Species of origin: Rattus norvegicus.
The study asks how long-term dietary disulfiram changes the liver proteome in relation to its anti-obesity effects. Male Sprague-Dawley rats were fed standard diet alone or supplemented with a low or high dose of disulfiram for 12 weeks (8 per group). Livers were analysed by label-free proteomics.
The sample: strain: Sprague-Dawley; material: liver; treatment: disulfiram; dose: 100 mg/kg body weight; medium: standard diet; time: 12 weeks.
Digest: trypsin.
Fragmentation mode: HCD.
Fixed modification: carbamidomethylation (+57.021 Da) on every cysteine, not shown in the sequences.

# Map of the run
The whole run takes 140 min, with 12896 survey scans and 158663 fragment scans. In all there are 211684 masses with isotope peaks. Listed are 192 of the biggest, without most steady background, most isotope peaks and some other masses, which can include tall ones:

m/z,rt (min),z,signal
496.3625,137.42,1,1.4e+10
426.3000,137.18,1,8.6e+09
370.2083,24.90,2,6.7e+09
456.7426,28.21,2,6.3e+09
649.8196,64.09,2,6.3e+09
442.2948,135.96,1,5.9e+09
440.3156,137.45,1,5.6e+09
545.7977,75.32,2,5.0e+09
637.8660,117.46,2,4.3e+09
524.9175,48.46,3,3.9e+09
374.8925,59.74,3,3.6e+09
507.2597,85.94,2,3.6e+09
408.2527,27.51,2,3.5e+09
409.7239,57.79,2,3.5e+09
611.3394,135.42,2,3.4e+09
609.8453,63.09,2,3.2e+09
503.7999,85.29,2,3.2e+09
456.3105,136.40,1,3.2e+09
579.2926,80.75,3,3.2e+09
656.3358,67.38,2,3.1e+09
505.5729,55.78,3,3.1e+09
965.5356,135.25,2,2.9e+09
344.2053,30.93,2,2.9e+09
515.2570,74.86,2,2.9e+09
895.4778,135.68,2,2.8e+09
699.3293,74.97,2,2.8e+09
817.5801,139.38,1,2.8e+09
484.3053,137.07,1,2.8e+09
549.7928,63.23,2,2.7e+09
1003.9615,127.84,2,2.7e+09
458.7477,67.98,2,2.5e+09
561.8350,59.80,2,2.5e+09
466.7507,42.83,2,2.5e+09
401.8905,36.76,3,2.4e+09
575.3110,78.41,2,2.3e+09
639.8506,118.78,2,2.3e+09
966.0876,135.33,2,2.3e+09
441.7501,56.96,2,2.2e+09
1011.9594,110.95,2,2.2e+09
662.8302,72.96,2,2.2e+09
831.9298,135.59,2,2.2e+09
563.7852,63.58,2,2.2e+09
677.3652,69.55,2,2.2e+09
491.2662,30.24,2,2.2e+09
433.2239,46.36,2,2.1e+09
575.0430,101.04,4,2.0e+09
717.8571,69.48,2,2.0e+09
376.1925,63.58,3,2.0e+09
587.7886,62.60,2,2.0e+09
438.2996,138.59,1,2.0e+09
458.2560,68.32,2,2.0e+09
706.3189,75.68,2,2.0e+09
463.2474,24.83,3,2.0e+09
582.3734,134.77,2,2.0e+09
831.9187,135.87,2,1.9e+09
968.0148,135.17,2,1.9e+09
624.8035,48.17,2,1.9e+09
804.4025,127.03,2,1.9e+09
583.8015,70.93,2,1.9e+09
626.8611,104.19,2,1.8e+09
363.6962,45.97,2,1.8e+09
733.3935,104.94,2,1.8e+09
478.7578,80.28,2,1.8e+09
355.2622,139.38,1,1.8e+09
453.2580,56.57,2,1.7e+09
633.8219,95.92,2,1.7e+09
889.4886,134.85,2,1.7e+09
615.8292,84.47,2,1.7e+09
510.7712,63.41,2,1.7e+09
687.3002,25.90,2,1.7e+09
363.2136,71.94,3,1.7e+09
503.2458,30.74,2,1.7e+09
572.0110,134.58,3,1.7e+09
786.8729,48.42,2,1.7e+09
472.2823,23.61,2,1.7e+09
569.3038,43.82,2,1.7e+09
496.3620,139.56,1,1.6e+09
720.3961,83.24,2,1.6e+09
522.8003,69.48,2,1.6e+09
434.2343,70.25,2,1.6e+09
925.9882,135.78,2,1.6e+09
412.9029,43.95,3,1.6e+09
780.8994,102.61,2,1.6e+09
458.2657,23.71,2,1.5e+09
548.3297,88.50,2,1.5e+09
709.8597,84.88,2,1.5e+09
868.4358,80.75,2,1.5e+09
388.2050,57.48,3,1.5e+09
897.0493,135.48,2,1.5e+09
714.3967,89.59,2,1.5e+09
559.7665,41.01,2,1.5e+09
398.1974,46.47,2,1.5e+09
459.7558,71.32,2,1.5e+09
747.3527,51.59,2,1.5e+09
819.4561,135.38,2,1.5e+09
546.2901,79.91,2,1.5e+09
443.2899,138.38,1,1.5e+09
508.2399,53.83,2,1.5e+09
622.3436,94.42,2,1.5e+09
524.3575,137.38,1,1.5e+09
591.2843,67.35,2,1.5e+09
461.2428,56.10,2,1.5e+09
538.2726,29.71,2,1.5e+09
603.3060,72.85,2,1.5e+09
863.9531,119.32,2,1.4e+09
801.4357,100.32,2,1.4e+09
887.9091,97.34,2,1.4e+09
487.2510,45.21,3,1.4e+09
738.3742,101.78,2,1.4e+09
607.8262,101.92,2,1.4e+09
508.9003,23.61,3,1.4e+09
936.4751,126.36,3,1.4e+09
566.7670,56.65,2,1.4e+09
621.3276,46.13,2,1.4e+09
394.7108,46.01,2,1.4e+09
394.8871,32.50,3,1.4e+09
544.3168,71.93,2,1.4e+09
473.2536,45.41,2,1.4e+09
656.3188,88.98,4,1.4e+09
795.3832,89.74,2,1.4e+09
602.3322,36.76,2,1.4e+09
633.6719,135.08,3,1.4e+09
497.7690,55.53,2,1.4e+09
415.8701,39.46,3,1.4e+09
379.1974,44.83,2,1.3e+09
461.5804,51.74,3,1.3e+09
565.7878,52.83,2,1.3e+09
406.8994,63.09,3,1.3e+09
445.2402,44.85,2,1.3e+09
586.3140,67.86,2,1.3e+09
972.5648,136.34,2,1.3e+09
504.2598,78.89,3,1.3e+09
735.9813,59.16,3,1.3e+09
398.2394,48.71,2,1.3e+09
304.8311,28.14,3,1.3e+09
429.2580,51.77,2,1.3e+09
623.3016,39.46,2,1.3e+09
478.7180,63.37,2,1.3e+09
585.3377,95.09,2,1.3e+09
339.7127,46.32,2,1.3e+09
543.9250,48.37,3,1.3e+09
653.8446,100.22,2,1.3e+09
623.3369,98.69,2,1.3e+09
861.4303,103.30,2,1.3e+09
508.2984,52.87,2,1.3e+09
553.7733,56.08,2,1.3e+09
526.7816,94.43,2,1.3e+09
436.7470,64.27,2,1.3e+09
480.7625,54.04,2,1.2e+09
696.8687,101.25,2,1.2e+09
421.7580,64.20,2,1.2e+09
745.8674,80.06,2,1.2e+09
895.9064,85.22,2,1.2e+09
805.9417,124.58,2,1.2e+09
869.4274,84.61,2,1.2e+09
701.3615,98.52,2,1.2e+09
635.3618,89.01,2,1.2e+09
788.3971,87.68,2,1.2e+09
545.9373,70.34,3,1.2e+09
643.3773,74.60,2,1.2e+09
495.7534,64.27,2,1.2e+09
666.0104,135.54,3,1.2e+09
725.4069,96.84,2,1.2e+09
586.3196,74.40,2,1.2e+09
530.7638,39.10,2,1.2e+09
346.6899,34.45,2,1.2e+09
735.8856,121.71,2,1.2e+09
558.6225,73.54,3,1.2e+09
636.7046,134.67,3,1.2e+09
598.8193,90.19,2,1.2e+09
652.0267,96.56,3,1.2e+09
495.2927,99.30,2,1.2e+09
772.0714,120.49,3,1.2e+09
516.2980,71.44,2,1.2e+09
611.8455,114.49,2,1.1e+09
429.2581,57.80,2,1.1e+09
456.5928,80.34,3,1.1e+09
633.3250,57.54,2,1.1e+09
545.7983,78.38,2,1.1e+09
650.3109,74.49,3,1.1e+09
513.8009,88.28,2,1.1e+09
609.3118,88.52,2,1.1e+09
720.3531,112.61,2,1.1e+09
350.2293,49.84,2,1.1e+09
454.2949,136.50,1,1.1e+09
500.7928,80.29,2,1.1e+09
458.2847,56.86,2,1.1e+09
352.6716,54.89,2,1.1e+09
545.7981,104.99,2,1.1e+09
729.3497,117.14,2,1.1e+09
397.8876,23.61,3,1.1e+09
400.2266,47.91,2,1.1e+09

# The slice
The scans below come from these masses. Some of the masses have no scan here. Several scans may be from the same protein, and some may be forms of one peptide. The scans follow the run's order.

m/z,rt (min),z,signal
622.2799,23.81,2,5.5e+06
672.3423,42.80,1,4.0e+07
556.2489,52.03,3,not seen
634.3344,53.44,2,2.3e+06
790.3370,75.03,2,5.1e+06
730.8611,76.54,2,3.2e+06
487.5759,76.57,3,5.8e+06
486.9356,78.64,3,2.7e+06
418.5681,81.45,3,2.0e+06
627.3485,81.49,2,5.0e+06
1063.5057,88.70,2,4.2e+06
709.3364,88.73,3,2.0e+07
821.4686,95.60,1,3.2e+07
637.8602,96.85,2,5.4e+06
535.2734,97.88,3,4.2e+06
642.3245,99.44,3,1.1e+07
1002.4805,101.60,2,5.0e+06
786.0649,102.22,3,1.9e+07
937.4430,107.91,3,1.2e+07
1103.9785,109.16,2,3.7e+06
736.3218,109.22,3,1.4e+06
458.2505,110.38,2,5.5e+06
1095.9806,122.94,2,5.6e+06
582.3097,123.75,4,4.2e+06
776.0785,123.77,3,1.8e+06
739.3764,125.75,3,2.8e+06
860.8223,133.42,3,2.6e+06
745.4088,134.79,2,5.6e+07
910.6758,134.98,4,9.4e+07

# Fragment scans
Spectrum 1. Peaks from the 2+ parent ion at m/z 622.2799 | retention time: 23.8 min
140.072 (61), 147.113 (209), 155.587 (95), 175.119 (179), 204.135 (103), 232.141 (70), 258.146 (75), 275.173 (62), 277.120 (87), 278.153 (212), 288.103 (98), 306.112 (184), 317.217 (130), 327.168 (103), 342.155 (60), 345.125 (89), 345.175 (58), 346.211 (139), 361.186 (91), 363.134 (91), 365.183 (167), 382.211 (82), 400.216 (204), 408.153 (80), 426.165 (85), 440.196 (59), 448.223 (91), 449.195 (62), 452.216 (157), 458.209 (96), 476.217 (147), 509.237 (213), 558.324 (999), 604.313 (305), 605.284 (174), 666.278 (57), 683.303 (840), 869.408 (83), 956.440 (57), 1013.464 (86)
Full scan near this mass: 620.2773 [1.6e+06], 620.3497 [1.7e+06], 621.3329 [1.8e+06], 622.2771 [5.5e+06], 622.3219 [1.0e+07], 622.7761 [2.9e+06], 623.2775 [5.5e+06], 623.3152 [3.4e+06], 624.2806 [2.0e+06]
Assignments: 683.303 (y(5)), 175.119 (y(1)), 1013.464 (y(9)), 869.408 (y(7)), 449.195 (y(3)), 342.155 (y(5) 2+), 666.278 (y(5)-NH3), 956.440 (y(8))
Candidate sequences:
1. ETGSSVPHNCR 99%

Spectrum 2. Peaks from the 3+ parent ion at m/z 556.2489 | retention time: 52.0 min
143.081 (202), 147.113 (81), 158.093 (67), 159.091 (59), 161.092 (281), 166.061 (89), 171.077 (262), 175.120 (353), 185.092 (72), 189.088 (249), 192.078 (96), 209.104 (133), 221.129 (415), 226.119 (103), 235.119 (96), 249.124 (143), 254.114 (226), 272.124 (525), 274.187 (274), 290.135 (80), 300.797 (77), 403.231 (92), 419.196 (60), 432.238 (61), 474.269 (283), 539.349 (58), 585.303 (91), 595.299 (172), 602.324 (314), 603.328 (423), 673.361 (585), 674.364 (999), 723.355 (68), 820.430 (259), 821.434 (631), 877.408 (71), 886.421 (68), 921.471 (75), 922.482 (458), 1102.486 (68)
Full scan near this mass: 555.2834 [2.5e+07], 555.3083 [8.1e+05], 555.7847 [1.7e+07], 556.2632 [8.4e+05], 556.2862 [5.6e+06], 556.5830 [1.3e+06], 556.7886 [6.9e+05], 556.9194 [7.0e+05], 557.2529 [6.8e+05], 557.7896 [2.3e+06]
Assignments: -
Candidate sequences: unidentified
Seems to contain ions of: STTFAQAEVR [z=2] - 175.120 (y(1)), 189.088 (b(2)), 274.187 (y(2)), 290.135 (b(3)), 403.231 (y(3)), 474.269 (y(4)), 602.324 (y(5)), 673.361 (y(6)), 820.430 (y(7))

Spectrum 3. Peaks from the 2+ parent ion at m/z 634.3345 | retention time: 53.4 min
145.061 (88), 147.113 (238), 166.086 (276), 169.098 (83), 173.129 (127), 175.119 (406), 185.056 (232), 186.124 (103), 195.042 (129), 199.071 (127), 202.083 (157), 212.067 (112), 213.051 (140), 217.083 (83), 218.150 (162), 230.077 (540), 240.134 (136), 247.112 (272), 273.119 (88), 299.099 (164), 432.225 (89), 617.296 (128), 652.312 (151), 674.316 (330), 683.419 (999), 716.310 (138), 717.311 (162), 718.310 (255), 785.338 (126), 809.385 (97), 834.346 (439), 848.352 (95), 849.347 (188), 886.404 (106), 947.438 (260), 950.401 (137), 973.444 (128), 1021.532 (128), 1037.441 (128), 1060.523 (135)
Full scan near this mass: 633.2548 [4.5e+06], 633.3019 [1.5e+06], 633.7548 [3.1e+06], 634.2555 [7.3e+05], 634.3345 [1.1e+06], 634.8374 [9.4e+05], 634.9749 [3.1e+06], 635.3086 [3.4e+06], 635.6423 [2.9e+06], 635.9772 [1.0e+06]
Assignments: 683.419 (y(6)), 175.119 (y(1))
Candidate sequences:
1. [Gln->pyro-Glu]-QESEKPLQVAR 60%

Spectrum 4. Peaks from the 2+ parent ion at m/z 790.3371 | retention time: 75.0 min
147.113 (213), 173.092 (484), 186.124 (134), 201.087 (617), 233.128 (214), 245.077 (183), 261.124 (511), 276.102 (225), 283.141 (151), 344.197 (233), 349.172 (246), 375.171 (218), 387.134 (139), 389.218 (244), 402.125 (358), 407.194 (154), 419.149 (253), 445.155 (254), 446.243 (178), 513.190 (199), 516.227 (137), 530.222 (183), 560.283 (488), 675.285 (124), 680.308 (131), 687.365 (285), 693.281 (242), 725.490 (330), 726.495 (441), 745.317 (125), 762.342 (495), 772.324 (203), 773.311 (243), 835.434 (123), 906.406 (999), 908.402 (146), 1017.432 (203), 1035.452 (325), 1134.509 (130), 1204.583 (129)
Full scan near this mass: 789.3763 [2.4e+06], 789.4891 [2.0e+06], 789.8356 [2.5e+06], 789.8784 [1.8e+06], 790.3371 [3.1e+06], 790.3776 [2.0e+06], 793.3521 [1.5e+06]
Assignments: -
Candidate sequences: no reliable match

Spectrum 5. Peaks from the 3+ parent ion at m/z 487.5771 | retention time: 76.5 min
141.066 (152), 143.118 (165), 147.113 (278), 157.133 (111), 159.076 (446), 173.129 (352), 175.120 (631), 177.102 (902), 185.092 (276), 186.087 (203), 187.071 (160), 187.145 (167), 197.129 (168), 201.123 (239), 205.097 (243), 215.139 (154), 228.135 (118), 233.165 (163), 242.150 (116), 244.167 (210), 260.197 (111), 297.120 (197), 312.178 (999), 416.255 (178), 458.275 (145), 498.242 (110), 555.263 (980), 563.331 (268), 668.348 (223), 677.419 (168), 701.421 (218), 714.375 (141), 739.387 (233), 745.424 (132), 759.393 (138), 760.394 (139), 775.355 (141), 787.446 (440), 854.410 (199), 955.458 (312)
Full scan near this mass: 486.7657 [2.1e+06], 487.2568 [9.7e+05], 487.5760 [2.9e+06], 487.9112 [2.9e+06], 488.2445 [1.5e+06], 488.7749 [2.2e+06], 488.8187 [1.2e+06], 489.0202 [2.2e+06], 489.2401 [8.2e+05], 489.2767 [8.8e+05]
Assignments: 312.178 (y(2)), 555.263 (y(5)), 177.102 (a(2)), 175.120 (y(1)), 159.076 (internal DA-CO), 173.129 (internal TV-CO), 955.458 (y(9)), 205.097 (b(2)), 201.123 (internal TV), 739.387 (y(7)), 668.348 (y(6)), 854.410 (y(8)), 187.071 (internal DA), 775.355 (b(8)-H2O), 242.150 (internal AIG), 498.242 (y(4))
Candidate sequences:
1. GFTTVTDAIGADHR 99%

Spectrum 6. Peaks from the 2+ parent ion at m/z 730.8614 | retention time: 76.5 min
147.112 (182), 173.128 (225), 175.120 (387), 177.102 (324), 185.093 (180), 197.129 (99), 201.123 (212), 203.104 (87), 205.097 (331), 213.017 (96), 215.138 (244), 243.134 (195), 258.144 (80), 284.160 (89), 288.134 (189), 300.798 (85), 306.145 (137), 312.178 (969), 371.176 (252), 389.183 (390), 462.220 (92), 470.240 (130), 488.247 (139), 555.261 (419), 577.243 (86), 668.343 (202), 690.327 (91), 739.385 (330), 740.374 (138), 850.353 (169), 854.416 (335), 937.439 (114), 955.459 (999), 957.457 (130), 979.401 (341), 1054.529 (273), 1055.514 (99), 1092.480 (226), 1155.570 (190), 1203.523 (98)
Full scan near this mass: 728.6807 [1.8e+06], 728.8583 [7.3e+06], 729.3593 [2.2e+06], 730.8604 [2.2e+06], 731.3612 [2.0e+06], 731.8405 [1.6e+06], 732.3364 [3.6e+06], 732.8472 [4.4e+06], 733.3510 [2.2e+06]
The same neutral mass as scan 5, in a different charge state and at about the same time. Recurring here: scan 5's b(2), y(1), y(2), y(5), y(6), y(7), y(8) and y(9).
Assignments: 955.459 (y(9)), 312.178 (y(2)), 555.261 (y(5)), 389.183 (b(4)-H2O), 175.120 (y(1)), 854.416 (y(8)), 205.097 (b(2)), 739.385 (y(7)), 177.102 (a(2)), 1054.529 (y(10)), 173.128 (internal TV-CO), 201.123 (internal TV), 668.343 (y(6)), 1155.570 (y(11)), 288.134 (b(3)-H2O), 185.093 (internal TT-H2O), 488.247 (b(5)-H2O), 306.145 (b(3)), 937.439 (y(9)-H2O), 203.104 (internal TT)
Candidate sequences:
1. GFTTVTDAIGADHR 99%

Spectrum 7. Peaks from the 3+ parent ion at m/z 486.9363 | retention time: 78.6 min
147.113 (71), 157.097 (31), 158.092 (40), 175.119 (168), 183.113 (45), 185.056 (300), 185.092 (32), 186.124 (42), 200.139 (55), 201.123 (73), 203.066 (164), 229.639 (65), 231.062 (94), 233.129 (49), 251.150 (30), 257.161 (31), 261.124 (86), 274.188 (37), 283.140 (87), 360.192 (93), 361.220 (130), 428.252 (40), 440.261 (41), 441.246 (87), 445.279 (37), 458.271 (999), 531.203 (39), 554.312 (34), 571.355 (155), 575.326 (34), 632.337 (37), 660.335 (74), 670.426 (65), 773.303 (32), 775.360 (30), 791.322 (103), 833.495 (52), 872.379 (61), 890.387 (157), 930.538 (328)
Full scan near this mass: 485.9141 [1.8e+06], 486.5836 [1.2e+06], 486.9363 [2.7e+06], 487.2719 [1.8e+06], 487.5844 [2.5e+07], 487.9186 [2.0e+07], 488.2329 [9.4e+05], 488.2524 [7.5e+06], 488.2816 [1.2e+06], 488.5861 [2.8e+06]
Assignments: 458.271 (y(4)), 930.538 (y(9)), 175.119 (y(1)), 441.246 (y(4)-NH3), 229.639 (y(4) 2+), 200.139 (internal KA), 186.124 (y(3) 2+), 440.261 (y(4)-H2O), 158.092 (y(1)-NH3), 274.188 (y(2)), 632.337 (y(6)), 185.092 (internal SP), 157.097 (internal SP-CO), 257.161 (y(2)-NH3)
Candidate sequences:
1. ASVSSPVKASSSPVR 90%

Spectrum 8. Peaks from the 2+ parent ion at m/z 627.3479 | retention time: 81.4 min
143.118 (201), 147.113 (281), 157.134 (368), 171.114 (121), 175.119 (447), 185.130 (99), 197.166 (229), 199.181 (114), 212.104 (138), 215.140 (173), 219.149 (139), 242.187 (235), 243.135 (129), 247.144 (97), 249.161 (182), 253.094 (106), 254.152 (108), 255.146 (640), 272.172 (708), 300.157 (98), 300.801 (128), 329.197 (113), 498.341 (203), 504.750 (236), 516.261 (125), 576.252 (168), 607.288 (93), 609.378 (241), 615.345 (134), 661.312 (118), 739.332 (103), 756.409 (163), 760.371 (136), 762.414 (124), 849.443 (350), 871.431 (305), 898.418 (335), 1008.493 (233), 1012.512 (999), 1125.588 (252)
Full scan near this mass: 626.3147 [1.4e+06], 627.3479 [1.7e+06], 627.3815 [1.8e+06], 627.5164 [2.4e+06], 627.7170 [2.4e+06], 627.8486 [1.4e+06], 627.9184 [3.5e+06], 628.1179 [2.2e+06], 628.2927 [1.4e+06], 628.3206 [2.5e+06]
Assignments: 1012.512 (y(8)), 272.172 (y(2)), 255.146 (y(2)-NH3), 175.119 (y(1)), 849.443 (y(7)), 1125.588 (y(9)), 242.187 (b(2)), 215.140 (internal TL), 615.345 (y(5)), 243.135 (internal LE), 762.414 (y(6))
Candidate sequences:
1. KIYSFTLEPR 99%

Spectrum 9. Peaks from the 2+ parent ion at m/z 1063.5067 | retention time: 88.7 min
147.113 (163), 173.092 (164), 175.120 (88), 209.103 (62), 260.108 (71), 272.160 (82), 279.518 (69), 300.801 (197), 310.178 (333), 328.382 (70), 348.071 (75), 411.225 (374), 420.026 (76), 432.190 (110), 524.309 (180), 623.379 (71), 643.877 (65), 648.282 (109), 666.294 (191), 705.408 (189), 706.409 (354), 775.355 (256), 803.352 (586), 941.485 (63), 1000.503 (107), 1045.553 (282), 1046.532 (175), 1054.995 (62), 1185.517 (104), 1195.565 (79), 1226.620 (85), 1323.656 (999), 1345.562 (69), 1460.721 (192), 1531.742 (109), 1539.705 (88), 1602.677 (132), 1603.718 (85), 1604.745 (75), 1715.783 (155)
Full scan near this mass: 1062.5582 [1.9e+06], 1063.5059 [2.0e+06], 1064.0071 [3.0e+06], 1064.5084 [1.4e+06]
Assignments: 1323.656 (y(12)), 803.352 (b(7)), 411.225 (y(3)), 310.178 (y(2)), 775.355 (a(7)), 1460.721 (y(13)), 666.294 (b(6)), 524.309 (y(4)), 173.092 (b(2)), 147.113 (y(1)), 1715.783 (b(16)), 1602.677 (b(15)), 432.190 (b(4)), 1531.742 (y(14)), 648.282 (b(6)-H2O), 1185.517 (b(11)), 1226.620 (y(11)), 272.160 (b(3)), 623.379 (y(5)), 260.108 (internal VC), 1345.562 (b(12)), 941.485 (y(8)), 1054.995 (parent-NH3 2+), 209.103 (internal AH)
Candidate sequences:
1. TAVCYAHPGEVCASVLTYK 99%

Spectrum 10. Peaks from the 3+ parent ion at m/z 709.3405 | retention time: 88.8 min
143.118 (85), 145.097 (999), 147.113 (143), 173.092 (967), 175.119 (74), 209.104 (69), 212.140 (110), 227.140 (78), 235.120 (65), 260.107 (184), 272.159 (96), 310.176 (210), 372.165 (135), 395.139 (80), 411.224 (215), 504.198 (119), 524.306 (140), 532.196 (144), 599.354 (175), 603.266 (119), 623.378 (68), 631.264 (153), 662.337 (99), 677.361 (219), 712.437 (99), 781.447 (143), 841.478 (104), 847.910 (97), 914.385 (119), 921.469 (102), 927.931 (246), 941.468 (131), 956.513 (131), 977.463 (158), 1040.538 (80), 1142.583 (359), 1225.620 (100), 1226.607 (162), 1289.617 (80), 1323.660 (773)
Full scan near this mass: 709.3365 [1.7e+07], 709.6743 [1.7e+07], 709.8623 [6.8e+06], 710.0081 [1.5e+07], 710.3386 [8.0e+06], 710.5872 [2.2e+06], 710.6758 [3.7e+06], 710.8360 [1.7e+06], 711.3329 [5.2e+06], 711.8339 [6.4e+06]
The same neutral mass as scan 9, at another charge and at about the same time. Shared peaks include scan 9's y(1), y(2), y(3), y(4), y(5), y(8), y(11) and y(12).
Assignments: 145.097 (a(2)), 173.092 (b(2)), 1323.660 (y(12)), 927.931 (y(16) 2+), 411.224 (y(3)), 310.176 (y(2)), 260.107 (internal VC), 1226.607 (y(11)), 977.463 (y(17) 2+), 532.196 (internal CYAH), 147.113 (y(1)), 781.447 (y(7)), 524.306 (y(4)), 372.165 (internal YAH), 941.468 (y(8)), 662.337 (y(12) 2+), 847.910 (y(15) 2+), 272.159 (b(3)), 395.139 (internal CYA), 1040.538 (y(9)), 209.104 (internal AH), 623.378 (y(5)), 235.120 (internal HP)
Candidate sequences:
1. TAVCYAHPGEVCASVLTYK 99%
Further peaks fit a co-eluting peptide: KM[Oxidation]WDELPEVVR [z=2] - 175.119 (y(1)), 599.354 (y(5)), 712.437 (y(6)), 841.478 (y(7)), 1142.583 (y(9)), 1289.617 (y(10))

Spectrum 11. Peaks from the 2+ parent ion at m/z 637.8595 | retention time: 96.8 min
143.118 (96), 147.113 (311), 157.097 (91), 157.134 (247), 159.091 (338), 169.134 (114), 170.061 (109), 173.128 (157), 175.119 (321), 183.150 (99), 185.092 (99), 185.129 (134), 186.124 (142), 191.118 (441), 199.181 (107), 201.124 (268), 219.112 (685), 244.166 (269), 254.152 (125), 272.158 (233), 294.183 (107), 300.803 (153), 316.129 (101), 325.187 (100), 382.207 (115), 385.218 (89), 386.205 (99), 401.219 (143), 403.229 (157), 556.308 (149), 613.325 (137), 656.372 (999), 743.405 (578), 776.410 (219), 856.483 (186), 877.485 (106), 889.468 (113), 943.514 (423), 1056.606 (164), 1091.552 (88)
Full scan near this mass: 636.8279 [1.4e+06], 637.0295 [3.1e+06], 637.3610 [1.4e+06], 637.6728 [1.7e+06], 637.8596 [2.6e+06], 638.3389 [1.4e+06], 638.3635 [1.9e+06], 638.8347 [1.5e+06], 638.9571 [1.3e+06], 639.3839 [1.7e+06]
Assignments: 656.372 (y(6)), 219.112 (b(2)), 743.405 (y(7)), 191.118 (a(2)), 943.514 (y(9)), 147.113 (y(1)), 201.124 (internal LS), 157.134 (internal AL-CO), 272.158 (internal ALS), 856.483 (y(8)), 1056.606 (y(10)), 403.229 (y(3)), 173.128 (internal LS-CO), 401.219 (b(4)-H2O), 185.129 (internal AL), 254.152 (internal PGV), 382.207 (internal PGVQ), 185.092 (internal SP), 386.205 (y(3)-NH3), 157.097 (internal GV), 385.218 (y(3)-H2O)
Candidate sequences:
1. FALSLSPGVQQK 99%

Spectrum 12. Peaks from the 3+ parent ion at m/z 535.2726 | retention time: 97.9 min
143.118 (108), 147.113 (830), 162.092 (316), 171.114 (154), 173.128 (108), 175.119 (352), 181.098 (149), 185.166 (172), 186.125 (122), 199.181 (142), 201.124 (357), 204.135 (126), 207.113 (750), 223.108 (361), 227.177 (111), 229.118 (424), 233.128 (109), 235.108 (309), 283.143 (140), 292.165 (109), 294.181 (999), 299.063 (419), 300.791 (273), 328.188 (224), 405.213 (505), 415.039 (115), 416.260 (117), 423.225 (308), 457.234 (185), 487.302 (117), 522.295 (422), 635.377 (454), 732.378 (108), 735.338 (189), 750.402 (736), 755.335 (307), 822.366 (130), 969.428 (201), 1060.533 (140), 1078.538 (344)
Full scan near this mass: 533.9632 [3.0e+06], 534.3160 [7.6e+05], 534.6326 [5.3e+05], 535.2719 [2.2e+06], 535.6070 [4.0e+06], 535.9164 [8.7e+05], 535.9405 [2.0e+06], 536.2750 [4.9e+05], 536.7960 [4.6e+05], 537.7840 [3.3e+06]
Assignments: 294.181 (y(2)), 147.113 (y(1)), 207.113 (a(2)), 750.402 (y(6)), 405.213 (y(3)-H2O), 635.377 (y(5)), 229.118 (internal DL), 522.295 (y(4)), 201.124 (internal DL-CO), 1078.538 (y(9)), 235.108 (b(2)), 423.225 (y(3)), 755.335 (b(6)), 328.188 (internal VDL), 969.428 (b(8)), 1060.533 (y(9)-H2O), 292.165 (internal YK)
Candidate sequences:
1. FSYKDNVDLVEFK 99%

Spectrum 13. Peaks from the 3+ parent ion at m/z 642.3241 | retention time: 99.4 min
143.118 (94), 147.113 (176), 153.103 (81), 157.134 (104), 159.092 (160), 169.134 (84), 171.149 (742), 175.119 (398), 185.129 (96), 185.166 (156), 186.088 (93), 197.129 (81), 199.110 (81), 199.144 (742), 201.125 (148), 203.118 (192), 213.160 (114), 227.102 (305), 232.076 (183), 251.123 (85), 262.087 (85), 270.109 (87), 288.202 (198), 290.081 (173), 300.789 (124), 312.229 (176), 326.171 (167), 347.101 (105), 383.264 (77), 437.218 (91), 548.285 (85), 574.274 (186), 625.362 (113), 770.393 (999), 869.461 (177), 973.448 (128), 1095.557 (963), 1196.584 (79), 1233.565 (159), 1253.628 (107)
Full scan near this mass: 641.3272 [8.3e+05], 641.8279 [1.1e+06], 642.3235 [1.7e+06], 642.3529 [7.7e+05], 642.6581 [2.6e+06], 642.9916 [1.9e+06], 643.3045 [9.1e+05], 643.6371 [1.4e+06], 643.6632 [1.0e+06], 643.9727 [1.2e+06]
Assignments: 770.393 (y(6)), 1095.557 (y(9)), 171.149 (a(2)), 199.144 (b(2)), 175.119 (y(1)), 227.102 (internal PE), 574.274 (y(4)), 232.076 (internal AC), 869.461 (y(7)), 312.229 (b(3)), 290.081 (internal CE), 326.171 (internal PEV), 185.166 (internal VI-CO), 213.160 (internal VI), 1253.628 (y(11)), 347.101 (internal CEG), 157.134 (internal IA-CO), 185.129 (internal IA), 437.218 (y(3)), 262.087 (internal CE-CO), 548.285 (y(9) 2+), 169.134 (internal VP-CO), 197.129 (internal VP), 383.264 (b(4))
Candidate sequences:
1. VVIACEGTPEVPVHFDR 99%

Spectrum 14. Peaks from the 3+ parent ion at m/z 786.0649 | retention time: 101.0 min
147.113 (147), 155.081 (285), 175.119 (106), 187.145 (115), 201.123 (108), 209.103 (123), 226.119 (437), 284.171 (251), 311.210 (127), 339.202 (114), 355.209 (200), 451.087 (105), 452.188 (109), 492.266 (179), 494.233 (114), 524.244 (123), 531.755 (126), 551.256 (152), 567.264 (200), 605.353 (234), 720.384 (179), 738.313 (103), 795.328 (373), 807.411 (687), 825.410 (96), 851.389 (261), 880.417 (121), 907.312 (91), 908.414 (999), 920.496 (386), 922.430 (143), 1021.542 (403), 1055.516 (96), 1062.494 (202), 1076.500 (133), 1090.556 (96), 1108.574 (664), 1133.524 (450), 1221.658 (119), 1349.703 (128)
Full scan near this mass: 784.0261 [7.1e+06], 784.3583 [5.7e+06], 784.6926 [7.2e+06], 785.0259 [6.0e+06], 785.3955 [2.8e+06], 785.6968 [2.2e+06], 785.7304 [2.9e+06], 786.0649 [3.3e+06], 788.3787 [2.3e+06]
Assignments: -
Candidate sequences: no confident match

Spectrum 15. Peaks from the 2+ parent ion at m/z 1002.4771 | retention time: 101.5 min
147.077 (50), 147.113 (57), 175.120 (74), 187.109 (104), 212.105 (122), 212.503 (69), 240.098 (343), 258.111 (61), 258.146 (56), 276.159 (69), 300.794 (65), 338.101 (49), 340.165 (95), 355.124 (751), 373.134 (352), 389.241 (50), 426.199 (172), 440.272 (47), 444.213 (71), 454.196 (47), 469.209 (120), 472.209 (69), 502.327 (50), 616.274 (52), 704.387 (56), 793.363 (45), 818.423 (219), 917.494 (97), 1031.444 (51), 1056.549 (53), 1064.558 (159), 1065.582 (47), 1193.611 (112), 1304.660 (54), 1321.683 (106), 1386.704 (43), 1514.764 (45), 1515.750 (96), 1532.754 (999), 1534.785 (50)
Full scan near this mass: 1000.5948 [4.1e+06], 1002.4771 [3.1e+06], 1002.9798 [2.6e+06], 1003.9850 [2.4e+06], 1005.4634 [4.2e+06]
Assignments: 1532.754 (y(13)), 355.124 (b(3)-H2O), 373.134 (b(3)), 240.098 (b(2)-H2O), 818.423 (y(7)), 426.199 (internal DVPN), 1064.558 (y(9)), 212.105 (internal PN), 469.209 (internal PNQE), 1193.611 (y(10)), 1321.683 (y(11)), 917.494 (y(8)), 1515.750 (y(13)-NH3), 340.165 (internal PNQ), 444.213 (a(4)), 472.209 (b(4)), 276.159 (y(2)), 258.111 (b(2)), 147.113 (y(1)), 258.146 (y(2)-H2O), 704.387 (y(6)), 1304.660 (y(11)-NH3), 616.274 (internal PNQEF), 502.327 (y(4)), 389.241 (y(3)), 454.196 (b(4)-H2O), 1514.764 (y(13)-H2O), 793.363 (b(7)-H2O)
Candidate sequences:
1. EQDVPNQEFVNSDLLEK 90%

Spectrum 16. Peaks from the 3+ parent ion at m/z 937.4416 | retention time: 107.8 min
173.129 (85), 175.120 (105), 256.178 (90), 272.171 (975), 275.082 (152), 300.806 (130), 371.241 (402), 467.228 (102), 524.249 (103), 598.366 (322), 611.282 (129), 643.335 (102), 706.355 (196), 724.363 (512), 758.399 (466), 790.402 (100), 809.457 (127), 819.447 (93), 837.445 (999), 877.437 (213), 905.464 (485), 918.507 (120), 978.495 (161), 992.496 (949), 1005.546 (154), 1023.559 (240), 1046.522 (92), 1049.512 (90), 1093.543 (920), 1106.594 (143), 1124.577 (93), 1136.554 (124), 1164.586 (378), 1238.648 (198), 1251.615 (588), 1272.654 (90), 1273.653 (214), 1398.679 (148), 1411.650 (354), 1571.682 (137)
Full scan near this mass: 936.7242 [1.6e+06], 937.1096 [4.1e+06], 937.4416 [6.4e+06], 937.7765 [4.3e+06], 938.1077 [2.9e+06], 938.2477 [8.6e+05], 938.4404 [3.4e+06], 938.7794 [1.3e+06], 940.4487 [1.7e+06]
Assignments: 837.445 (b(8)), 272.171 (y(2)), 992.496 (y(8)), 1093.543 (y(9)), 1251.615 (y(11)), 724.363 (b(7)), 905.464 (y(7)), 758.399 (y(6)), 371.241 (y(3)), 1164.586 (y(10)), 1411.650 (y(12)), 598.366 (y(5)), 1023.559 (b(10)), 1238.648 (b(12)), 706.355 (b(7)-H2O), 1005.546 (b(10)-H2O), 275.082 (internal NC), 1398.679 (b(13)), 1106.594 (b(11)-H2O), 1571.682 (y(13)), 611.282 (b(6)), 809.457 (a(8)), 918.507 (b(9)-H2O), 524.249 (b(5)), 467.228 (b(4)), 819.447 (b(8)-H2O), 1124.577 (b(11)), 256.178 (internal VR), 173.129 (a(2))
Candidate sequences:
1. TVEHGSLIVSTNCCSATSFCNIVRP selected as M+1 99%

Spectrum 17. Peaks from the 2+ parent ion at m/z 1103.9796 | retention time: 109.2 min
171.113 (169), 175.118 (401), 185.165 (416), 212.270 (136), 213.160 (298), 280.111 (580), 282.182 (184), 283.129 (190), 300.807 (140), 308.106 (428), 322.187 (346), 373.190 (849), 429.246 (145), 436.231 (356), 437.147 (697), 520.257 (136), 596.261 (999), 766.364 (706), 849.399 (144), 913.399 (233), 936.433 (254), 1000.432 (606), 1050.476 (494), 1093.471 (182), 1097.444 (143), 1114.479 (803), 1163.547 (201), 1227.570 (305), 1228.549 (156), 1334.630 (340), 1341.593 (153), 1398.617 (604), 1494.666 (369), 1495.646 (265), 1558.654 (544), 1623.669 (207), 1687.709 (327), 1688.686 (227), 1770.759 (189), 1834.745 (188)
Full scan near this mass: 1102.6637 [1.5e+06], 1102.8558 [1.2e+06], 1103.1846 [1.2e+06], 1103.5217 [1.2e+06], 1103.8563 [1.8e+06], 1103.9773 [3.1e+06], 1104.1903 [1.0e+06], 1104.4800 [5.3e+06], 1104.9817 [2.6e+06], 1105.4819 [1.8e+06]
Assignments: 596.261 (y(4)), 373.190 (b(3)), 1114.479 (y(9)), 766.364 (y(6)), 437.147 (internal CFE), 1000.432 (y(8)), 1398.617 (y(12)), 280.111 (internal CF-CO), 1558.654 (y(13)), 1050.476 (y(9)-CH4SO), 308.106 (internal CF), 185.165 (a(2)), 175.118 (y(1)), 436.231 (y(3)), 322.187 (y(2)), 1334.630 (y(12)-CH4SO), 1687.709 (y(14)), 1227.570 (y(10)), 213.160 (b(2)), 936.433 (y(8)-CH4SO), 913.399 (y(7)), 1770.759 (y(15)-CH4SO), 1834.745 (y(15)), 1093.471 (b(9)), 171.113 (internal GI), 1341.593 (y(11)), 849.399 (y(7)-CH4SO), 1097.444 (y(9)-NH3), 520.257 (b(4))
Candidate sequences:
1. LVCFECGNLNSM[Oxidation]GICNFR 99%

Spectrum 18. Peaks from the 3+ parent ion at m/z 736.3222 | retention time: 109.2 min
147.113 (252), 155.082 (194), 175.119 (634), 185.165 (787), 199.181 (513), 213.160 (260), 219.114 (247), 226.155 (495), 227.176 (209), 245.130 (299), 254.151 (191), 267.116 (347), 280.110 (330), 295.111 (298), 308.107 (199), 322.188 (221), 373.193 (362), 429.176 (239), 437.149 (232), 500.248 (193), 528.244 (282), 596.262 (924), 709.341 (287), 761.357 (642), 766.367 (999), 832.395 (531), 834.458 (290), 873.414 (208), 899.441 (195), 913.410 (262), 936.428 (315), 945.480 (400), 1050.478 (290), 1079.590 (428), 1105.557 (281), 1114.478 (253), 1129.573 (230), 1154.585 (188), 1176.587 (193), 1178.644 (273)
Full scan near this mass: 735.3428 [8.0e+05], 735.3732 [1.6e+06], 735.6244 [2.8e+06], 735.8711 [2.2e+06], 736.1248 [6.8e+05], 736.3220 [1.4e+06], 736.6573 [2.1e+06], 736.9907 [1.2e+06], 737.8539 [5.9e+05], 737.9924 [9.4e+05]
The same neutral mass as scan 17, at another charge and at about the same time. The peaks in common include scan 17's b(2), b(3), y(1), y(2), y(4), y(6), y(7) and y(9).
Assignments: 766.367 (y(6)), 596.262 (y(4)), 185.165 (a(2)), 175.119 (y(1)), 373.193 (b(3)), 1050.478 (y(9)-CH4SO), 709.341 (y(5)), 913.410 (y(7)), 213.160 (b(2)), 1114.478 (y(9)), 437.149 (internal CFE), 322.188 (y(2))
Candidate sequences:
1. LVCFECGNLNSM[Oxidation]GICNFR 99%

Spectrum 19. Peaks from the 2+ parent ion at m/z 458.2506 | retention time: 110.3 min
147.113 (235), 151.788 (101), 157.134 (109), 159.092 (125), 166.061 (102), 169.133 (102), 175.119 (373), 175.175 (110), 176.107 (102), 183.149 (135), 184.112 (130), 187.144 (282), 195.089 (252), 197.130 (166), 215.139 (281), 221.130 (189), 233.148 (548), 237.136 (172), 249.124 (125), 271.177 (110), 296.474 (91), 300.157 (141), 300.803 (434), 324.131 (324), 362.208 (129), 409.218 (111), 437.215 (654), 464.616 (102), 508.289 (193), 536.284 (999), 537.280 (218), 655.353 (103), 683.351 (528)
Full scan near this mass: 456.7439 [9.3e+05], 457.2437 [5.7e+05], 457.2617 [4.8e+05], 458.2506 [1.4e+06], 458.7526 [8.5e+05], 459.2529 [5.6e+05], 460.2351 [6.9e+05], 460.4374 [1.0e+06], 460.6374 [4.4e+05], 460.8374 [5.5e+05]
Assignments: 536.284 (b(5)), 437.215 (b(4)), 233.148 (y(2)), 683.351 (b(6)), 324.131 (b(3)), 215.139 (y(2)-H2O), 195.089 (b(2)), 508.289 (a(5)), 221.130 (internal FT-CO), 300.157 (internal GEL), 362.208 (y(3)-H2O), 249.124 (internal FT), 409.218 (a(4)), 655.353 (a(6))
Candidate sequences:
1. HGELVFTI 75%

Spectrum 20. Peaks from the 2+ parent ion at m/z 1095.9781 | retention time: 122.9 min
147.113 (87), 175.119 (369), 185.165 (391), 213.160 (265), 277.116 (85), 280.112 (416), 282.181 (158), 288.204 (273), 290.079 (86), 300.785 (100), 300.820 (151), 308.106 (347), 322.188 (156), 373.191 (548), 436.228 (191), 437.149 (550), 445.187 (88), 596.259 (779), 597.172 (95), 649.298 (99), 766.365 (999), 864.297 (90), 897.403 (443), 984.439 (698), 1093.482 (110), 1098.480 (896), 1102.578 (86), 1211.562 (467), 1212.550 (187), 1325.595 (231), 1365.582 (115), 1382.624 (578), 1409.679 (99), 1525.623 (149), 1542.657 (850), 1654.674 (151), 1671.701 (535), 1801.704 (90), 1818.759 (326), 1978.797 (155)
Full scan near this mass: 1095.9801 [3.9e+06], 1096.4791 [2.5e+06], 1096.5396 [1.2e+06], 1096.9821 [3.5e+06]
Relative to scan 17, the neutral mass is about 16.00 Da lighter. Shared peaks include that scan's b(2), b(3), b(9), y(1), y(2), y(3), y(4) and y(6). Moved by the same mass: scan 17's y(7) to 897.403, y(8) to 984.439, y(9) to 1098.480, y(10) to 1211.562, y(11) to 1325.595.
Assignments: 766.365 (y(6)), 1098.480 (y(9)), 1542.657 (y(13)), 596.259 (y(4)), 984.439 (y(8)), 1382.624 (y(12)), 437.149 (internal CFE), 373.191 (b(3)), 1671.701 (y(14)), 1211.562 (y(10)), 897.403 (y(7)), 280.112 (internal CF-CO), 185.165 (a(2)), 175.119 (y(1)), 308.106 (internal CF), 1818.759 (y(15)), 213.160 (b(2)), 1325.595 (y(11)), 436.228 (y(3)), 322.188 (y(2)), 1978.797 (y(16)), 1654.674 (y(14)-NH3), 1525.623 (y(13)-NH3), 1093.482 (b(9)), 649.298 (b(5)), 445.187 (internal CGNL), 290.079 (internal EC), 277.116 (internal FE)
Candidate sequences:
1. LVCFECGNLNSMGICNFR 99%

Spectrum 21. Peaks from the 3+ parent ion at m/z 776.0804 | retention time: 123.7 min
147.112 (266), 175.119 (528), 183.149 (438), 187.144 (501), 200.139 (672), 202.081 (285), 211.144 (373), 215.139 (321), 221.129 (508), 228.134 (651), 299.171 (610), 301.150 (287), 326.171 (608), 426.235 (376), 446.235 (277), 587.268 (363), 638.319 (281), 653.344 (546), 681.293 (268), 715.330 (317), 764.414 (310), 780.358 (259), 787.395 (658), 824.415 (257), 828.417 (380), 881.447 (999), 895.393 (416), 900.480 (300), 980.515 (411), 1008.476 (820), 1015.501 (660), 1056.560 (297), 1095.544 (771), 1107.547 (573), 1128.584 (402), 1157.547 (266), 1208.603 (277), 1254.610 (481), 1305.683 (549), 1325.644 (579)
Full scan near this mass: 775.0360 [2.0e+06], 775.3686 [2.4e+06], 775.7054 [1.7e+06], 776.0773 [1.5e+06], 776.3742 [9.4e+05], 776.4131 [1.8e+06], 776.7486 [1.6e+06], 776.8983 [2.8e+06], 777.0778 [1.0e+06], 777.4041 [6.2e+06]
Assignments: 175.119 (y(1)), 828.417 (y(6)), 587.268 (y(4)), 715.330 (y(5)), 764.414 (y(6)-CH4SO), 1056.560 (b(10)), 301.150 (b(3)), 202.081 (b(2))
Candidate sequences:
1. NSVNKLDLATLTEVLQHQM[Oxidation]R 90%
Further peaks fit a co-eluting peptide: NIAFVIDVSGSMSGR [z=2] - 228.134 (b(2)), 299.171 (b(3)), 446.235 (b(4)), 681.293 (y(7)), 895.393 (y(9)), 1008.476 (y(10)), 1107.547 (y(11)), 1254.610 (y(12)), 1325.644 (y(13))

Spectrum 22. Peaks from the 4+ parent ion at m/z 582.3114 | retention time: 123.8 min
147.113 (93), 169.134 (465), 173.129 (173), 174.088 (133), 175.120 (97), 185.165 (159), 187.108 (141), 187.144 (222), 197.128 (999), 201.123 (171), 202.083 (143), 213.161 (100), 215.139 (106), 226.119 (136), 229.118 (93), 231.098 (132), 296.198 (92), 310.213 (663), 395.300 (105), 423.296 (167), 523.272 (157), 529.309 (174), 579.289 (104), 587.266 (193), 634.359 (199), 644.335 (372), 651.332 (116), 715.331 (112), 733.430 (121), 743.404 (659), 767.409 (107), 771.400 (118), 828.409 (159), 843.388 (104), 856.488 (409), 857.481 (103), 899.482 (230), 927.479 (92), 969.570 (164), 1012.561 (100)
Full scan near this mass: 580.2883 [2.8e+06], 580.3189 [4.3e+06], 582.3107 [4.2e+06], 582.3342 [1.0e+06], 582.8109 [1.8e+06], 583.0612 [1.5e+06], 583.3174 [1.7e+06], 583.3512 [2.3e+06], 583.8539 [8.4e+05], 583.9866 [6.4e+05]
Same neutral mass as scan 21, in a different charge state and at about the same time. Recurring here: scan 21's b(2), y(1), y(4), y(5) and y(6).
Assignments: 743.404 (a(7)), 587.266 (y(4)), 828.409 (y(6)), 523.272 (y(4)-CH4SO), 202.083 (b(2)), 174.088 (a(2)), 771.400 (b(7)), 651.332 (y(5)-CH4SO), 715.331 (y(5)), 579.289 (y(9) 2+), 175.120 (y(1)), 927.479 (y(7))
Candidate sequences:
1. NSVNKLDLATLTEVLQHQM[Oxidation]R 90%

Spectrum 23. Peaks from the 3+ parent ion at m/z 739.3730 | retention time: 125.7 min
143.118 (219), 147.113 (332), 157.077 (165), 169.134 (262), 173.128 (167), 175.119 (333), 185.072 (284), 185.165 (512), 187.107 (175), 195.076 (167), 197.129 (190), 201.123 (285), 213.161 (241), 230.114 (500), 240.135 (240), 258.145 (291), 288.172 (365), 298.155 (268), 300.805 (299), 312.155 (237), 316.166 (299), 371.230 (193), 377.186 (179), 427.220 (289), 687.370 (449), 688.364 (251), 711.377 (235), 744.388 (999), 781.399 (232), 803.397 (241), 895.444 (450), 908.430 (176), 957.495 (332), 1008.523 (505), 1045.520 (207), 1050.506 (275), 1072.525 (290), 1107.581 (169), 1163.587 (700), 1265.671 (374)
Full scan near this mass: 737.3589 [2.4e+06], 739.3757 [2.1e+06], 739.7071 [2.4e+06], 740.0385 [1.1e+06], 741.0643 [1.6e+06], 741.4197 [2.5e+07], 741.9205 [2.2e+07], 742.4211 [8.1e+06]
Assignments: 744.388 (y(7)), 230.114 (b(2)), 687.370 (y(6)), 147.113 (y(1)), 957.495 (y(10)), 258.145 (y(2)-NH3), 1072.525 (y(11)), 427.220 (internal PTLD), 688.364 (b(6)), 803.397 (b(7)), 1045.520 (b(9)), 377.186 (b(3))
Candidate sequences:
1. TQFPTLDIEVDGGVGPDTVQK 99%

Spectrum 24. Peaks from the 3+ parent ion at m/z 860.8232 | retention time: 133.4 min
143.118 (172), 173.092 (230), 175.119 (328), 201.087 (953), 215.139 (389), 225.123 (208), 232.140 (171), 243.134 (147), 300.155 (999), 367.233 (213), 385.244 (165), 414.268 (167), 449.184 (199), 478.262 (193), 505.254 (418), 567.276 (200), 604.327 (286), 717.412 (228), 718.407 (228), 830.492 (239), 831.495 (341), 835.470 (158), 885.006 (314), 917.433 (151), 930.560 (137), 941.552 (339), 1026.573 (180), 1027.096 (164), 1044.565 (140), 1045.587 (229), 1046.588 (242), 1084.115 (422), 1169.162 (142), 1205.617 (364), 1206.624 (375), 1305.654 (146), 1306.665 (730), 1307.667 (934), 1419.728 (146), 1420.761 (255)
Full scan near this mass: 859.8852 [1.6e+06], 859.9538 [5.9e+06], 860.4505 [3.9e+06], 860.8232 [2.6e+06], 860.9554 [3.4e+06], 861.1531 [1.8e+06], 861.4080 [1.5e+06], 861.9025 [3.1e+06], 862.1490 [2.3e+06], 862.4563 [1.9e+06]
Assignments: 300.155 (b(3)), 1084.115 (y(21) 2+), 215.139 (a(2)), 941.552 (y(18) 2+), 175.119 (y(1)), 885.006 (y(17) 2+), 367.233 (internal PVGL), 225.123 (b(2)-H2O), 567.276 (b(6)-H2O), 243.134 (b(2)), 1169.162 (y(23) 2+)
Candidate sequences:
1. ELGIDGLIVTNTTVSRPVGLQGALR selected as M+1 90%

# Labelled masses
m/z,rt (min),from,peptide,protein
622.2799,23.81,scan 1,ETGSSVPHNCR,Rnase4
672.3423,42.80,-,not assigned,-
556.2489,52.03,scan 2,not assigned,-
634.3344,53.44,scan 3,[Gln->pyro-Glu]-QESEKPLQVAR (uncertain),"Myd88, if the peptide is right"
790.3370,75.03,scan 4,not assigned,-
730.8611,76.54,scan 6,GFTTVTDAIGADHR,Dhodh
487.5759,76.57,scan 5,GFTTVTDAIGADHR,Dhodh
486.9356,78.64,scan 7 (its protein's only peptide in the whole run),ASVSSPVKASSSPVR,Anln (rests on one peptide)
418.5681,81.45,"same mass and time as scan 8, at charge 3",KIYSFTLEPR,Nat1 (or a close relative)
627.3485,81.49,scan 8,KIYSFTLEPR,Nat1 (or a close relative)
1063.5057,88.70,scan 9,TAVCYAHPGEVCASVLTYK,Urinary protein 4 (D3ZIF6)
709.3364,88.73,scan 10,TAVCYAHPGEVCASVLTYK,Urinary protein 4 (D3ZIF6)
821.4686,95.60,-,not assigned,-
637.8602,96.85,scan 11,FALSLSPGVQQK,Myd88
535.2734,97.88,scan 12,FSYKDNVDLVEFK,Nat1
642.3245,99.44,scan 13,VVIACEGTPEVPVHFDR,Rnase4
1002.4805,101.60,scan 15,EQDVPNQEFVNSDLLEK,Nat1
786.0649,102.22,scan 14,not assigned,-
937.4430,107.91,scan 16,TVEHGSLIVSTNCCSATSFCNIVRP selected as M+1,Urinary protein 4 (D3ZIF6)
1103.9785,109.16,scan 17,LVCFECGNLNSM[Oxidation]GICNFR,Urinary protein 4 (D3ZIF6)
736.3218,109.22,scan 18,LVCFECGNLNSM[Oxidation]GICNFR,Urinary protein 4 (D3ZIF6)
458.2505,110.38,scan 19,HGELVFTI (uncertain),"Nat1, if the peptide is right"
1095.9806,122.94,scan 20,LVCFECGNLNSMGICNFR,Urinary protein 4 (D3ZIF6)
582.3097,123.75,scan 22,NSVNKLDLATLTEVLQHQM[Oxidation]R,Nat1
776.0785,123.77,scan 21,NSVNKLDLATLTEVLQHQM[Oxidation]R,Nat1
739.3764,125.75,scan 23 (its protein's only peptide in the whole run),TQFPTLDIEVDGGVGPDTVQK,Rpe (rests on one peptide)
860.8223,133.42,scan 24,ELGIDGLIVTNTTVSRPVGLQGALR selected as M+1,Dhodh
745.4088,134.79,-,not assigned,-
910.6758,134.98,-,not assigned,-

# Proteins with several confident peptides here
- Scans 1 and 13: 2 peptides of Ribonuclease 4 (Rnase4, O55004). These scans cover residues 111-121 and 131-147 of its 147 residues.
- Scans 5, 6 and 24: 2 peptides of Dihydroorotate dehydrogenase (quinone), mitochondrial (Dhodh, Q63707). These scans cover residues 273-297 and 381-394 of its 395 residues.
- Scans 8, 12, 15, 21 and 22: 4 peptides of Arylamine N-acetyltransferase 1 (Nat1, P50297). These scans cover residues 14-33, 167-183, 188-197 and 244-256 of its 290 residues. 1 of the peptides could also come from a close relative. Scan 19 may belong here too.
- Scans 9, 10, 16, 17, 18 and 20: 3 peptides of Urinary protein 4 (LOC100360095, D3ZIF6). These scans cover residues 22-58 and 76-100 of its 100 residues.